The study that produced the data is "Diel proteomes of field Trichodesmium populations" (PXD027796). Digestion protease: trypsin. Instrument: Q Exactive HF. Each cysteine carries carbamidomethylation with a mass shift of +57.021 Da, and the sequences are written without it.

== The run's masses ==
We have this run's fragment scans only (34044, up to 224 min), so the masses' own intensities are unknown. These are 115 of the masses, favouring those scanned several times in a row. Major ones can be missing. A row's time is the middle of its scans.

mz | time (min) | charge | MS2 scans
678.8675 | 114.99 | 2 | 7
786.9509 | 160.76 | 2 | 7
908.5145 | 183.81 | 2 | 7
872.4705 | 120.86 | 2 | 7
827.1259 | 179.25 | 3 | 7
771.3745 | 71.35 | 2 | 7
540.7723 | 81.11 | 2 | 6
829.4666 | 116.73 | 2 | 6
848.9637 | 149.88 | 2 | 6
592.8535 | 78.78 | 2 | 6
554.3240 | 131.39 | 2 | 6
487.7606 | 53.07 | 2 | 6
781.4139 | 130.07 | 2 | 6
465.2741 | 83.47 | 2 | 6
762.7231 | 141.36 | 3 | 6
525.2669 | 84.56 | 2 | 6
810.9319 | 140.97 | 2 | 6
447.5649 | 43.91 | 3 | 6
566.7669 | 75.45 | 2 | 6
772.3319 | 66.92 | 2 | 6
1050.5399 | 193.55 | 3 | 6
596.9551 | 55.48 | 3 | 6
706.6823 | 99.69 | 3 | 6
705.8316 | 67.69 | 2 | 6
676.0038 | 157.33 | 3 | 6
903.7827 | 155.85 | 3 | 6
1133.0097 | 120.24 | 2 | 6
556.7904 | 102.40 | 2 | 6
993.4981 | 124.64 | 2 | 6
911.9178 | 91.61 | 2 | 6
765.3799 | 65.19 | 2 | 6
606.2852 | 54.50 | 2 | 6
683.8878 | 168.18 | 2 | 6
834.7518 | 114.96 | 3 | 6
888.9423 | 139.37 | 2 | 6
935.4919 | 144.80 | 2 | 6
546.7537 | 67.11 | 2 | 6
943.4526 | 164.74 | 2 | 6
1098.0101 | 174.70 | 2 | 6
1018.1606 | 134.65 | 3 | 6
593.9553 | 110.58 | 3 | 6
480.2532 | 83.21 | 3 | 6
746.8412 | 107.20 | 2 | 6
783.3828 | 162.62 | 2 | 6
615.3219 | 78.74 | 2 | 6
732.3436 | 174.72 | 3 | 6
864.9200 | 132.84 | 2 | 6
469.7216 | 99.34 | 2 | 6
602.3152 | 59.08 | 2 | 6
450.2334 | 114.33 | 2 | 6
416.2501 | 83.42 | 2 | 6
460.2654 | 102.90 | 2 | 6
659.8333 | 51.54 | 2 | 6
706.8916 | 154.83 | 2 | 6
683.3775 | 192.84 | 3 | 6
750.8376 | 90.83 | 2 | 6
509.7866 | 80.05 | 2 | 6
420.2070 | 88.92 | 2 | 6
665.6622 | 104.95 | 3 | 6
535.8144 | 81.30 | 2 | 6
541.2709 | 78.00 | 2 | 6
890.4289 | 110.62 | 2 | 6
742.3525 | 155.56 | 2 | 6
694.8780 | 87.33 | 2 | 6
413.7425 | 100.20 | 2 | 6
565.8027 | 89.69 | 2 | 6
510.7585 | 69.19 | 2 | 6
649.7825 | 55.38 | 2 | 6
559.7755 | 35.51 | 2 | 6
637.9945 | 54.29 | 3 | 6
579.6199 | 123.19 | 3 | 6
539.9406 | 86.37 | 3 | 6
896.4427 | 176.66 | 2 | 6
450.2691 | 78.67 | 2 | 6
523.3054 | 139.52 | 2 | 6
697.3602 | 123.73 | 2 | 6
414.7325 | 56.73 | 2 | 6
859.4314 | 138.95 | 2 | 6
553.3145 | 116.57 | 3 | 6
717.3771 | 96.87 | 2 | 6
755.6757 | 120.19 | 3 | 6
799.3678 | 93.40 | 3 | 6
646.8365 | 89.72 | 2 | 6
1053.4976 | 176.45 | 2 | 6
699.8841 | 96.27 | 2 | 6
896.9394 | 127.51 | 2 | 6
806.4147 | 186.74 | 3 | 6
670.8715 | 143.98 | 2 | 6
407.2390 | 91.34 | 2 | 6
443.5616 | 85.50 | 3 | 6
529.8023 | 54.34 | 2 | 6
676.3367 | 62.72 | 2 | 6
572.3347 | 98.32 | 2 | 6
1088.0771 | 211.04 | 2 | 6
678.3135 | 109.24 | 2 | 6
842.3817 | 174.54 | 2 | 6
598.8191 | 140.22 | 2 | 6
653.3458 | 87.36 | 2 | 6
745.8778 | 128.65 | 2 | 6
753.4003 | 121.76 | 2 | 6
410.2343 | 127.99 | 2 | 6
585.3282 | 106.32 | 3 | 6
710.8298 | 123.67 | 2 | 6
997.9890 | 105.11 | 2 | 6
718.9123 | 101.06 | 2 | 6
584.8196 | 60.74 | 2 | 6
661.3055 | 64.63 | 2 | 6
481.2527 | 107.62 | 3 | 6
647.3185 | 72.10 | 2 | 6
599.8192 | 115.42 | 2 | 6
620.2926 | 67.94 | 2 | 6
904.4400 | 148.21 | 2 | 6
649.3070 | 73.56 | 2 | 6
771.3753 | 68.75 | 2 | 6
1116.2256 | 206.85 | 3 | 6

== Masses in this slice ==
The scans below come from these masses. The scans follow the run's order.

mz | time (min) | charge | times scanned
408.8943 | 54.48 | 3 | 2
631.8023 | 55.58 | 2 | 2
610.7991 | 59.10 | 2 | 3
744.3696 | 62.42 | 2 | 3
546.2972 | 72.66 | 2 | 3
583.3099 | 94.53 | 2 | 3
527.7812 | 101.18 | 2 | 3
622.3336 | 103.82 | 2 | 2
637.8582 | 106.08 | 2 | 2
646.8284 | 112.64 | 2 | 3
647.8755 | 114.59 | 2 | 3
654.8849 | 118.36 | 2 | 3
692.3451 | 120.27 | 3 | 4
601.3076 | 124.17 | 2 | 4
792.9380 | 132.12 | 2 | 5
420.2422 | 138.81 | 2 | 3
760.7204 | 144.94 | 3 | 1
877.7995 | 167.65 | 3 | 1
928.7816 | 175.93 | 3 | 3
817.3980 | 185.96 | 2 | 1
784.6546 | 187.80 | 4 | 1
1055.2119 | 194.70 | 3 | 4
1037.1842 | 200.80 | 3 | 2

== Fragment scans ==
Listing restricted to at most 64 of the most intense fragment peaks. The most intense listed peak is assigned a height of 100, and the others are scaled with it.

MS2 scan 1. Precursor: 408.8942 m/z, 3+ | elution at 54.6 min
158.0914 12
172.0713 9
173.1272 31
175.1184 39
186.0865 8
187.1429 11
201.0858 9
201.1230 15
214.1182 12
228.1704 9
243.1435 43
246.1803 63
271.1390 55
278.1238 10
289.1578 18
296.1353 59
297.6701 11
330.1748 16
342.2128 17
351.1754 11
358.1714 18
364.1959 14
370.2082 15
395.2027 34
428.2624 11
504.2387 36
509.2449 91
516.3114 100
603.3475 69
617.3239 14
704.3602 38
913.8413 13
Ion assignments: 172.0713 (int. GGG) | 173.1272 (y3++) | 201.1230 (int. IS) | 214.1182 (int. VN) | 228.1704 (y2-H2O) | 246.1803 (y2) | 271.1390 (int. GGGV) | 278.1238 (b3-H2O) | 296.1353 (b3) | 351.1754 (int. HVN) | 395.2027 (b4) | 509.2449 (b5) | 516.3114 (y6) | 603.3475 (y7)
First choice: GTHVNISGGGVVK
How sure: confident

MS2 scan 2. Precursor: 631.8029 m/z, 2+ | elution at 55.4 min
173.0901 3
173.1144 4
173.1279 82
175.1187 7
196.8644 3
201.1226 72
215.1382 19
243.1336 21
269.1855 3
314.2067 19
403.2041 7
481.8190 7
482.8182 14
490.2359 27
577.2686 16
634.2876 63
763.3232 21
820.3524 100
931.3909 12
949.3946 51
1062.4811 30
Ion assignments: 173.1279 (a2) | 175.1187 (y1) | 201.1226 (b2) | 215.1382 (int. LE-CO) | 243.1336 (int. LE) | 314.2067 (b3) | 403.2041 (y5) | 490.2359 (y6) | 577.2686 (y7) | 634.2876 (y8) | 820.3524 (y10) | 931.3909 (y11-H2O) | 949.3946 (y11) | 1062.4811 (y12)
First choice: SLLEGEGSSGGGGR
How sure: confident

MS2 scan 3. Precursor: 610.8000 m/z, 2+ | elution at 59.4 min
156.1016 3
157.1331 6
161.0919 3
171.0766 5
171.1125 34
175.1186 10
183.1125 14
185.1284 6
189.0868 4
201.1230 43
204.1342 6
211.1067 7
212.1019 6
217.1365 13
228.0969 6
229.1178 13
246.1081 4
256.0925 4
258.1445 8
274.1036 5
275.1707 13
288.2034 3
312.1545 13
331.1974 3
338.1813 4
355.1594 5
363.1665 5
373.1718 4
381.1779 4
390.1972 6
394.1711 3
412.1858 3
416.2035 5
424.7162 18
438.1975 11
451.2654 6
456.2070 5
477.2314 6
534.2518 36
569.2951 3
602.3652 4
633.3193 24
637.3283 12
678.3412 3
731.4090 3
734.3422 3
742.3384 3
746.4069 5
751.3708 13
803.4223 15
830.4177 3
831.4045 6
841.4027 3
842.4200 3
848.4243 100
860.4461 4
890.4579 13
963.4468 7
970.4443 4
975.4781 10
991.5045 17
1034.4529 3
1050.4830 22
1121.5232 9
Ion assignments: 171.1125 (b2) | 175.1186 (y1) | 212.1019 (int. PN) | 256.0925 (int. ASD-H2O) | 258.1445 (b3) | 274.1036 (int. ASD) | 338.1813 (y2) | 355.1594 (b4-H2O) | 373.1718 (b4) | 416.2035 (y7-NH3++) | 424.7162 (y7++) | 451.2654 (y3) | 637.3283 (y5) | 734.3422 (y6-NH3) | 751.3708 (y6) | 830.4177 (y7-H2O) | 831.4045 (y7-NH3) | 848.4243 (y7) | 963.4468 (y8) | 1050.4830 (y9) | 1121.5232 (y10)
First choice: VASDPNGELYR
How sure: confident

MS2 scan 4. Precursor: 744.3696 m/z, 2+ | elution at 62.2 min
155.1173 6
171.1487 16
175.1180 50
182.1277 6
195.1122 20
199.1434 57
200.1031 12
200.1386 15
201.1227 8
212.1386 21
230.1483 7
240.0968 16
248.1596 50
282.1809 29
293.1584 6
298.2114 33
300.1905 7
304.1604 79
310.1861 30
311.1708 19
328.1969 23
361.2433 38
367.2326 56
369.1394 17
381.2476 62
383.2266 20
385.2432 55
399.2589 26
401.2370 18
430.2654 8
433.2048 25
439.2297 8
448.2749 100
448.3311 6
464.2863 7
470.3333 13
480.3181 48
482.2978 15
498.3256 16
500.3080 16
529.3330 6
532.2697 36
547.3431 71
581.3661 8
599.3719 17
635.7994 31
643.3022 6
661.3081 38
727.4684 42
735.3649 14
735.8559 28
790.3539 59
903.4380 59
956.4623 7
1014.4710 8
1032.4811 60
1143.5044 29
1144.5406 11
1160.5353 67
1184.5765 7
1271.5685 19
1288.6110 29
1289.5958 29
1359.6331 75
Ion assignments: 175.1180 (y1) | 182.1277 (b2-H2O) | 200.1386 (b2) | 310.1861 (b3-H2O) | 311.1708 (b3-NH3) | 328.1969 (b3) | 439.2297 (b4-NH3) | 532.2697 (y4) | 635.7994 (y10-H2O++) | 643.3022 (y5-H2O) | 661.3081 (y5) | 735.3649 (precursor-H2O++) | 735.8559 (precursor-NH3++) | 790.3539 (y6) | 903.4380 (y7) | 956.4623 (b8) | 1014.4710 (y8-H2O) | 1032.4811 (y8) | 1143.5044 (y9-NH3) | 1160.5353 (y9) | 1271.5685 (y10-NH3) | 1359.6331 (y11)
First choice: KAQQELEEAE(me)E(me)R
How sure: possible
Close rivals: KAQQELEE(me)AE(me)ER [unlikely]
These differ only in where the modification sits.

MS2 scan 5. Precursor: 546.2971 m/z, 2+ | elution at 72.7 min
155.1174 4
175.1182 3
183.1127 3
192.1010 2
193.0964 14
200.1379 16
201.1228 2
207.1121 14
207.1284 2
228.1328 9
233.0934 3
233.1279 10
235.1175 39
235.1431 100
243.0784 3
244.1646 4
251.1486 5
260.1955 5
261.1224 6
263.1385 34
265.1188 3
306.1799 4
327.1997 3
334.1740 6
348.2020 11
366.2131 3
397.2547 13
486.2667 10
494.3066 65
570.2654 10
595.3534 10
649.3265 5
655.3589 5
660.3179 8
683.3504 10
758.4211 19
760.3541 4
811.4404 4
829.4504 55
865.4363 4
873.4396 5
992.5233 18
Ion assignments: 235.1175 (int. PH) | 235.1431 (a2) | 251.1486 (int. HL) | 260.1955 (y2) | 263.1385 (b2) | 265.1188 (int. YT) | 306.1799 (a3) | 334.1740 (b3) | 348.2020 (int. PHL) | 397.2547 (y3) | 494.3066 (y4) | 595.3534 (y5) | 758.4211 (y6) | 811.4404 (y7-H2O) | 829.4504 (y7) | 992.5233 (y8)
First choice: VYAYTPHLK
How sure: confident

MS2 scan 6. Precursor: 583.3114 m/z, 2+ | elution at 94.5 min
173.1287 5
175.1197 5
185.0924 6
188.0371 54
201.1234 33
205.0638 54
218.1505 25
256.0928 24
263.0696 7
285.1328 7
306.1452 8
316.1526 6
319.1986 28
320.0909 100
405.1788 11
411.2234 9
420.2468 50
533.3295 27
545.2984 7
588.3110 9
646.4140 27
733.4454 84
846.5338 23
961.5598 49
Ion assignments: 201.1234 (y2-NH3) | 205.0638 (b2) | 218.1505 (y2) | 256.0928 (b3-CH4SO) | 263.0696 (int. M(ox)D) | 316.1526 (int. DIS) | 319.1986 (y3) | 320.0909 (b3) | 420.2468 (y4) | 533.3295 (y5) | 646.4140 (y6) | 733.4454 (y7) | 846.5338 (y8) | 961.5598 (y9)
First choice: GM(ox)DISIITTAK
How sure: confident

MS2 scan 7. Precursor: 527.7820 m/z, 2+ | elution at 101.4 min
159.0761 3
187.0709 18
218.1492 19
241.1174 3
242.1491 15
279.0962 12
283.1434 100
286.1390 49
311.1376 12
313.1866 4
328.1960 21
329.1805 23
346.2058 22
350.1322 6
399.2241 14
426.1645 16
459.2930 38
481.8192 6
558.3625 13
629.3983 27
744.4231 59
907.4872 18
Ion assignments: 159.0761 (int. DA-CO) | 187.0709 (int. DA) | 218.1492 (y2) | 242.1491 (int. LQ) | 279.0962 (int. YD) | 283.1434 (a2) | 286.1390 (int. DAV) | 311.1376 (b2) | 313.1866 (int. LQA) | 328.1960 (y3-H2O) | 329.1805 (y3-NH3) | 346.2058 (y3) | 350.1322 (int. YDA) | 399.2241 (int. DAVL) | 426.1645 (b3) | 459.2930 (y4) | 558.3625 (y5) | 629.3983 (y6) | 744.4231 (y7) | 907.4872 (y8)
First choice: FYDAVLQAK
How sure: confident

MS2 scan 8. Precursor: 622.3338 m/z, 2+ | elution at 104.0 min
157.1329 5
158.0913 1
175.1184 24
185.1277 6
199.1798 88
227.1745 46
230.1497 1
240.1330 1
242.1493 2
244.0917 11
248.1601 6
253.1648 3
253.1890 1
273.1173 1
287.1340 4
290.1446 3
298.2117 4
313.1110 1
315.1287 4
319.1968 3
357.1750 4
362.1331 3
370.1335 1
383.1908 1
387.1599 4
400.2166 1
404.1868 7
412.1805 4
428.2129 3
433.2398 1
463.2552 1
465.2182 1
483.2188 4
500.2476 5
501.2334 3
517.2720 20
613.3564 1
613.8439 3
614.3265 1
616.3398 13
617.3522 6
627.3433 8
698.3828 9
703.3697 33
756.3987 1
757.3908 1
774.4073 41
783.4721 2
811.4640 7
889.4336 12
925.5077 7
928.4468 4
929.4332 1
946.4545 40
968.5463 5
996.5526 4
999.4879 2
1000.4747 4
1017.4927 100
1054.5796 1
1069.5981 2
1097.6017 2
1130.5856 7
Ion assignments: 157.1329 (int. LA-CO) | 158.0913 (y1-NH3) | 175.1184 (y1) | 185.1277 (int. LA) | 199.1798 (a2) | 227.1745 (b2) | 242.1493 (int. LAG) | 244.0917 (int. AGD) | 273.1173 (y2-NH3) | 290.1446 (y2) | 298.2117 (b3) | 315.1287 (int. AGDA) | 357.1750 (int. LAGD) | 387.1599 (y3-NH3) | 404.1868 (y3) | 465.2182 (y9-NH3++) | 500.2476 (y4-NH3) | 517.2720 (y4) | 616.3398 (y5) | 703.3697 (y6) | 756.3987 (y7-H2O) | 774.4073 (y7) | 889.4336 (y8) | 928.4468 (y9-H2O) | 929.4332 (y9-NH3) | 946.4545 (y9) | 999.4879 (y10-H2O) | 1000.4747 (y10-NH3) | 1017.4927 (y10) | 1130.5856 (y11)
First choice: LLAGDASVLNDR
How sure: confident

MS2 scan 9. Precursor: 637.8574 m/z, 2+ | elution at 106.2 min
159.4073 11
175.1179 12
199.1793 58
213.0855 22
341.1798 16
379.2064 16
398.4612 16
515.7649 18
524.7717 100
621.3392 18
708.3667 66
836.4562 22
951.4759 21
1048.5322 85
Ion assignments: 175.1179 (y1) | 199.1793 (a2) | 213.0855 (int. PD) | 341.1798 (int. PDK) | 379.2064 (y3) | 515.7649 (y9-H2O++) | 524.7717 (y9++) | 621.3392 (y5) | 708.3667 (y6) | 836.4562 (y7) | 951.4759 (y8) | 1048.5322 (y9)
First choice: LIPDKSELGFR
How sure: confident

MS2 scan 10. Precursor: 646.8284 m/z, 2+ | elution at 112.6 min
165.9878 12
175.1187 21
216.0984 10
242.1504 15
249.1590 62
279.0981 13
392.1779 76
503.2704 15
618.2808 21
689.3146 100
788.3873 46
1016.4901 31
Ion assignments: 175.1187 (y1) | 242.1504 (int. VAA) | 249.1590 (a2) | 279.0981 (int. YD) | 392.1779 (b3) | 618.2808 (y5) | 689.3146 (y6) | 788.3873 (y7) | 1016.4901 (y9)
First choice: LYDLVAAEENR
How sure: confident

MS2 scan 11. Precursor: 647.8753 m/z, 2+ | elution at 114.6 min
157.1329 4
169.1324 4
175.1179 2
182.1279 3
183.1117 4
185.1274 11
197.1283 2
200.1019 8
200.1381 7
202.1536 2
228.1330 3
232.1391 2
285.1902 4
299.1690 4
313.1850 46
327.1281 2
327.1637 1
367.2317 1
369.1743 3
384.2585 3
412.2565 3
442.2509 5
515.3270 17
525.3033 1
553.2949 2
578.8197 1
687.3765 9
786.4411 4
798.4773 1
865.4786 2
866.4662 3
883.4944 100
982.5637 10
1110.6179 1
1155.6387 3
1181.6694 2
Ion assignments: 157.1329 (a2) | 169.1324 (int. VP-CO) | 175.1179 (y1) | 185.1274 (b2) | 197.1283 (int. VP) | 200.1019 (int. AQ) | 200.1381 (int. QV-CO) | 228.1330 (int. QV) | 232.1391 (y2) | 285.1902 (a3) | 299.1690 (int. AQV) | 313.1850 (b3) | 369.1743 (int. PVGD) | 384.2585 (a4) | 412.2565 (b4) | 442.2509 (y9++) | 515.3270 (y5) | 553.2949 (int. PVGDAL) | 687.3765 (y7) | 786.4411 (y8) | 865.4786 (y9-H2O) | 866.4662 (y9-NH3) | 883.4944 (y9) | 982.5637 (y10) | 1110.6179 (y11)
First choice: IAQVPVGDALVGR
How sure: confident

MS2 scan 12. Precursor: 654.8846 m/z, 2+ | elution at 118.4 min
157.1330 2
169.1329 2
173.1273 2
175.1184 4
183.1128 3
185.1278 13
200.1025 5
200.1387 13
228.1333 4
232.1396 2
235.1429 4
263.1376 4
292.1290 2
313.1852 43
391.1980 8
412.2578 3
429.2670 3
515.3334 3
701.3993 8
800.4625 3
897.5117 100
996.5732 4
Ion assignments: no assignments
First choice: not identified

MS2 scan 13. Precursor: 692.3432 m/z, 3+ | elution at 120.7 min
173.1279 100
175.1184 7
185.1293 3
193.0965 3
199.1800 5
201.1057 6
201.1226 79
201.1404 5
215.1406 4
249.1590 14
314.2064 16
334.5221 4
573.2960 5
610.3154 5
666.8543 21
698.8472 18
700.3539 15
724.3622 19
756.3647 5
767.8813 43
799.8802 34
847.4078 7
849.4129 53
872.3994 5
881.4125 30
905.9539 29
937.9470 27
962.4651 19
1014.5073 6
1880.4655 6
Ion assignments: 173.1279 (a2) | 175.1184 (y1) | 201.1226 (b2) | 314.2064 (b3) | 724.3622 (y13-CH4SO++) | 756.3647 (y13++) | 767.8813 (y14-CH4SO++) | 799.8802 (y14++) | 849.4129 (y15-CH4SO++) | 872.3994 (y15-H2O++) | 881.4125 (y15++) | 905.9539 (y16-CH4SO++) | 937.9470 (y16++)
First choice: SLLYSD(me)VTR(me)PGGNM(ox)YTTR
How sure: unlikely
Close rivals: SLLYSDVTR(me)P(ox)GGNMYTTR(me) [unlikely]; SLLYSDVTR(me)PGGNM(ox)YTTR(me) [unlikely]
These differ only in where the modification sits.

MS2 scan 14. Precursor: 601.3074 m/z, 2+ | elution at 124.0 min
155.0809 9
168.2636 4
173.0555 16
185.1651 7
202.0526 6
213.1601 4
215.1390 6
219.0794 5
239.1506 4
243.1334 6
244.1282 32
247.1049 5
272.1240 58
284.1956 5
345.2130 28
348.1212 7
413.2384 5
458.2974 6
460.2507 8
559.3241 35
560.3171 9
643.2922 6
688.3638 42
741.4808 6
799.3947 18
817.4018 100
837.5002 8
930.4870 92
Ion assignments: 173.0555 (b2) | 185.1651 (int. VI-CO) | 213.1601 (int. VI) | 215.1390 (int. IE-CO) | 243.1334 (int. IE) | 244.1282 (a3) | 272.1240 (b3) | 460.2507 (y4) | 559.3241 (y5) | 643.2922 (b6) | 688.3638 (y6) | 799.3947 (y7-H2O) | 817.4018 (y7) | 930.4870 (y8)
First choice: DGVIEEVRGEV
How sure: confident

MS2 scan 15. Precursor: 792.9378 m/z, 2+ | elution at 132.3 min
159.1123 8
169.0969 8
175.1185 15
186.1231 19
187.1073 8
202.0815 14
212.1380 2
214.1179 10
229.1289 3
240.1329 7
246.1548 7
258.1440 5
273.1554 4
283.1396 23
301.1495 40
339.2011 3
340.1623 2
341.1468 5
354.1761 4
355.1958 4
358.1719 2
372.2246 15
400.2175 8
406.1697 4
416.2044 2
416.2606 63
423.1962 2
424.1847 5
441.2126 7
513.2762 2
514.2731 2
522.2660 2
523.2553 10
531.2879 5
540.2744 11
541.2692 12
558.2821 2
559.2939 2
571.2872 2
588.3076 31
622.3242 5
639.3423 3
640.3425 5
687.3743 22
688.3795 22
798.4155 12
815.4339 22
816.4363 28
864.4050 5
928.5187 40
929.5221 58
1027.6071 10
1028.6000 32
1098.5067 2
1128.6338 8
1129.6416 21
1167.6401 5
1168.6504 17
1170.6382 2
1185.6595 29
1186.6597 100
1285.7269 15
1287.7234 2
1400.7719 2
Ion assignments: 159.1123 (a2) | 169.0969 (b2-H2O) | 175.1185 (y1) | 186.1231 (int. NV-CO) | 187.1073 (b2) | 202.0815 (int. SN) | 214.1179 (int. NV) | 229.1289 (y2-NH3) | 240.1329 (int. VGT-H2O) | 246.1548 (y2) | 258.1440 (int. VGT) | 273.1554 (a3) | 283.1396 (b3-H2O) | 301.1495 (b3) | 358.1719 (int. SNVG) | 372.2246 (a4) | 400.2175 (b4) | 416.2606 (y4) | 513.2762 (y5-H2O) | 531.2879 (y5) | 540.2744 (b6-H2O) | 558.2821 (b6) | 571.2872 (y6-NH3) | 588.3076 (y6) | 639.3423 (b7-H2O) | 687.3743 (y7) | 798.4155 (y8-NH3) | 815.4339 (y8) | 928.5187 (y9) | 1128.6338 (y11) | 1167.6401 (y12-H2O) | 1185.6595 (y12)
First choice: VSNVGTVLQVGDGIAR
How sure: confident

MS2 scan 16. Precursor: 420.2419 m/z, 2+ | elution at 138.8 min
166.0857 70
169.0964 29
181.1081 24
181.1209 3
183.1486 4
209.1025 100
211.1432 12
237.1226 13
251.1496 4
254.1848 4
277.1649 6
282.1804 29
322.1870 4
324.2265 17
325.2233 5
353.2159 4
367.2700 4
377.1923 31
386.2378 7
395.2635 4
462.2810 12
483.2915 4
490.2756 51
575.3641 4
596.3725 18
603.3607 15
Ion assignments: 166.0857 (y1) | 169.0964 (int. AP) | 181.1081 (a2) | 209.1025 (b2) | 237.1226 (y2) | 282.1804 (int. PAI) | 353.2159 (int. APAI) | 377.1923 (b4) | 395.2635 (int. PAIL) | 462.2810 (a5) | 490.2756 (b5) | 575.3641 (a6) | 603.3607 (b6)
First choice: HAPAILAF
How sure: likely
Close rivals: HAPALLAF [unlikely]
The sequence fits with Ile and with Leu.

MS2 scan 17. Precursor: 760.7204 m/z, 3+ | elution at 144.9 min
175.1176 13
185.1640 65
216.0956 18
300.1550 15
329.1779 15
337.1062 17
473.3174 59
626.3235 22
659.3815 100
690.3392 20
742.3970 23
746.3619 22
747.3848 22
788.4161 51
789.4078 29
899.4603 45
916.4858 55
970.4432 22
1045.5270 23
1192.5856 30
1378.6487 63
Ion assignments: 185.1640 (a2) | 300.1550 (int. IGE) | 473.3174 (y4) | 659.3815 (y6) | 746.3619 (y13++) | 788.4161 (y7) | 789.4078 (b7) | 899.4603 (y8-NH3) | 916.4858 (y8) | 970.4432 (y17++) | 1045.5270 (y9) | 1192.5856 (y10) | 1378.6487 (y12)
First choice: VLKDEGFIGEFEQEGEGIK(fo)K
How sure: possible

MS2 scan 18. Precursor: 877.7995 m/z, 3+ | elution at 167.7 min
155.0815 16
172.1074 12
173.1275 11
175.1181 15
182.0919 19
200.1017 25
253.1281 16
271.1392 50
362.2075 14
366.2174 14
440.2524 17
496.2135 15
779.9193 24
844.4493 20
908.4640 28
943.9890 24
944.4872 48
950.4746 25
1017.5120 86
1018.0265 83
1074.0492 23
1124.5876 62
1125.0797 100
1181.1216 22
Ion assignments: 155.0815 (int. PG) | 172.1074 (a2) | 175.1181 (y1) | 182.0919 (b2-H2O) | 200.1017 (b2) | 253.1281 (b3-H2O) | 271.1392 (b3) | 362.2075 (int. TLF) | 366.2174 (b4-H2O) | 779.9193 (y14++) | 908.4640 (y16++) | 943.9890 (y17++) | 944.4872 (y17++ isotope) | 1017.5120 (y18++) | 1074.0492 (y19++) | 1124.5876 (y20++) | 1125.0797 (y20++ isotope) | 1181.1216 (y21++)
First choice: QAAITLFAEQPE(me)LIRPGGNAYTTR
How sure: unlikely
Close rivals: QAAITLFAEQPELIR(me)PGGNAYTTR [unlikely]; QAAITLFAEQPELIRPGGNAYTTR(me) [unlikely]
These differ only in where the modification sits.

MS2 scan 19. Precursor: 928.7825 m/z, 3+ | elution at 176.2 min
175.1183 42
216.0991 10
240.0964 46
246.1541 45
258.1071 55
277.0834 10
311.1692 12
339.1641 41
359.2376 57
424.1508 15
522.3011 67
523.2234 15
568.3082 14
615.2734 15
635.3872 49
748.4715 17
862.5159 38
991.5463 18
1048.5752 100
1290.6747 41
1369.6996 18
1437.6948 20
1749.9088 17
Ion assignments: 175.1183 (y1) | 216.0991 (int. TGG) | 240.0964 (b2-H2O) | 246.1541 (y2) | 258.1071 (b2) | 277.0834 (int. EM(ox)) | 339.1641 (b3-H2O) | 359.2376 (y3) | 424.1508 (int. FEM(ox)) | 522.3011 (y4) | 523.2234 (int. VFEM(ox)) | 615.2734 (b5-H2O) | 635.3872 (y5) | 748.4715 (y6) | 862.5159 (y7) | 991.5463 (y8) | 1048.5752 (y9) | 1290.6747 (y11) | 1437.6948 (y12) | 1749.9088 (y16)
First choice: EQVFEM(ox)PTGGAAIM(ox)NQGENLLYLAR
How sure: confident

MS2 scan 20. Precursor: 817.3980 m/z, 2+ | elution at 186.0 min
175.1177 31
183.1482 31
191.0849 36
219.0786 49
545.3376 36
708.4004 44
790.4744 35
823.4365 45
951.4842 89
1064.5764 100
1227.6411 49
Ion assignments: 175.1177 (y1) | 191.0849 (a2) | 219.0786 (b2) | 545.3376 (y5) | 708.4004 (y6) | 951.4842 (y8) | 1064.5764 (y9) | 1227.6411 (y10)
First choice: SMSTYIQDYLGLSR
How sure: confident

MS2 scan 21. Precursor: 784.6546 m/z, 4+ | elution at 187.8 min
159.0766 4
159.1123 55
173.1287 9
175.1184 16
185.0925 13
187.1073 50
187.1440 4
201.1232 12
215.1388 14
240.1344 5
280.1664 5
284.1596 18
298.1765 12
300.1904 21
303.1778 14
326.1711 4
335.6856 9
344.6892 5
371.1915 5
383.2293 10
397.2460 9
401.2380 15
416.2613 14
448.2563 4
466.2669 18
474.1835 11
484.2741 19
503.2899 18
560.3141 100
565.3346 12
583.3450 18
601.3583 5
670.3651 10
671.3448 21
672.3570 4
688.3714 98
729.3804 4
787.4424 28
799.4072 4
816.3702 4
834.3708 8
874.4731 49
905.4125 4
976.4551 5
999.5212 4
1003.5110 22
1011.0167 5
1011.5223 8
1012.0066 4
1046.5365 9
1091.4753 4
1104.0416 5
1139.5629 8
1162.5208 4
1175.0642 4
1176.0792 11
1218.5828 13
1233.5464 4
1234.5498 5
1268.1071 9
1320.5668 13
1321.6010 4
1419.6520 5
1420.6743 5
Ion assignments: 159.0766 (int. AS) | 159.1123 (a2) | 173.1287 (int. LS-CO) | 175.1184 (y1) | 185.0925 (int. PS) | 187.1073 (b2) | 201.1232 (int. LS) | 300.1904 (b3) | 303.1778 (y2) | 335.6856 (y6-H2O++) | 344.6892 (y6++) | 371.1915 (int. ADLA) | 401.2380 (int. VLST) | 416.2613 (y3) | 503.2899 (y4) | 560.3141 (y5) | 671.3448 (y6-NH3) | 688.3714 (y6) | 787.4424 (y7) | 874.4731 (y8) | 1003.5110 (y9) | 1175.0642 (b24++)
First choice: SVLSTTVASADLAGRFPSGSDLESVQGSLQR
How sure: probable

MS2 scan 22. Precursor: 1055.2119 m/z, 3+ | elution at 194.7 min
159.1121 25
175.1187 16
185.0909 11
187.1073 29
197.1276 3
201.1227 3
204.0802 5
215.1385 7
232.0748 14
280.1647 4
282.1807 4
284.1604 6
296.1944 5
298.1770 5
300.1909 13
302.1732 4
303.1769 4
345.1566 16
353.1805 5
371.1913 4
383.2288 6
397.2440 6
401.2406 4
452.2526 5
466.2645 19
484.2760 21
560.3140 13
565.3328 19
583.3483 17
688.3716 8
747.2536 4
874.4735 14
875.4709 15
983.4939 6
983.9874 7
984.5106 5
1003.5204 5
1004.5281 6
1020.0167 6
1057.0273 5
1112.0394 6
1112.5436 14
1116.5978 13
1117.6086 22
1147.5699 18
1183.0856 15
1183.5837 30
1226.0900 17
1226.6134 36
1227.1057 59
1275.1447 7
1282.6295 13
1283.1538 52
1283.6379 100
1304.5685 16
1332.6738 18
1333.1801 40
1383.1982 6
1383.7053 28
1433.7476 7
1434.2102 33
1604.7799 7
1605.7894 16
Ion assignments: no assignments
First choice: no confident match

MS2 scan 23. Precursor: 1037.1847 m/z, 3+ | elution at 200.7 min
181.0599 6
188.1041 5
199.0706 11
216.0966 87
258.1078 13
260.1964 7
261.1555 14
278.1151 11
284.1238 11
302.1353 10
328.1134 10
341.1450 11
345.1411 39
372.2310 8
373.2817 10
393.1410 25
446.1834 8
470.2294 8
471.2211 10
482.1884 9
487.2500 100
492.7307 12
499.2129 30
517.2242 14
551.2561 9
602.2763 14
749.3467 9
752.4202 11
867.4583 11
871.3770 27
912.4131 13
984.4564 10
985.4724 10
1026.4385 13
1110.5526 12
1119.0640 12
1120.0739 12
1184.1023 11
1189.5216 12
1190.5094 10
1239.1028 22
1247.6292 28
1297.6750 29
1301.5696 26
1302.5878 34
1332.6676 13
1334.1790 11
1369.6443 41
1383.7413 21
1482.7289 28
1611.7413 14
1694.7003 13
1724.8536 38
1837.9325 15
Ion assignments: 188.1041 (a2) | 199.0706 (b2-NH3) | 216.0966 (b2) | 258.1078 (int. QE) | 260.1964 (y2) | 284.1238 (int. ETA-H2O) | 302.1353 (int. ETA) | 328.1134 (b3-NH3) | 345.1411 (b3) | 373.2817 (y3) | 446.1834 (b4) | 499.2129 (b5-H2O) | 517.2242 (b5) | 752.4202 (y6) | 867.4583 (y7) | 1110.5526 (y9) | 1119.0640 (y20++) | 1239.1028 (y22-NH3++) | 1247.6292 (y22++) | 1332.6676 (y24++) | 1369.6443 (y12) | 1482.7289 (y13) | 1724.8536 (y15) | 1837.9325 (y16)
First choice: SQETAVQEANTIILELSGDKDDYSELIK
How sure: confident

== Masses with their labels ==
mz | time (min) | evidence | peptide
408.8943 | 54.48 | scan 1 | GTHVNISGGGVVK
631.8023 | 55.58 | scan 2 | SLLEGEGSSGGGGR
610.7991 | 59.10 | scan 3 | VASDPNGELYR
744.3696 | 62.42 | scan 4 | KAQQELEEAE(me)E(me)R (site uncertain)
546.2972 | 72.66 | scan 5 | VYAYTPHLK
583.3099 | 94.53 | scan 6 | GM(ox)DISIITTAK
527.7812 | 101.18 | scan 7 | FYDAVLQAK
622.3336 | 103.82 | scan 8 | LLAGDASVLNDR
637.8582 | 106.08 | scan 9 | LIPDKSELGFR
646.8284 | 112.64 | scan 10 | LYDLVAAEENR
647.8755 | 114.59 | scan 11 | IAQVPVGDALVGR
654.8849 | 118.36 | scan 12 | unlabelled
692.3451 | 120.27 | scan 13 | SLLYSD(me)VTR(me)PGGNM(ox)YTTR (only a guess)
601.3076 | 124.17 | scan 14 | DGVIEEVRGEV
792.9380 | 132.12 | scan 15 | VSNVGTVLQVGDGIAR
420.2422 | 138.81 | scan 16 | HAPAILAF (I or L uncertain)
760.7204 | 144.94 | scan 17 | VLKDEGFIGEFEQEGEGIK(fo)K (only a guess)
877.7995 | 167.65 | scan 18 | QAAITLFAEQPE(me)LIRPGGNAYTTR (only a guess)
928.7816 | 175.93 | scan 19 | EQVFEM(ox)PTGGAAIM(ox)NQGENLLYLAR
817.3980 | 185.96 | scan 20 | SMSTYIQDYLGLSR
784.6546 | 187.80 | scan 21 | SVLSTTVASADLAGRFPSGSDLESVQGSLQR
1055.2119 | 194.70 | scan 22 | unlabelled
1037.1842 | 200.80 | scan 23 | SQETAVQEANTIILELSGDKDDYSELIK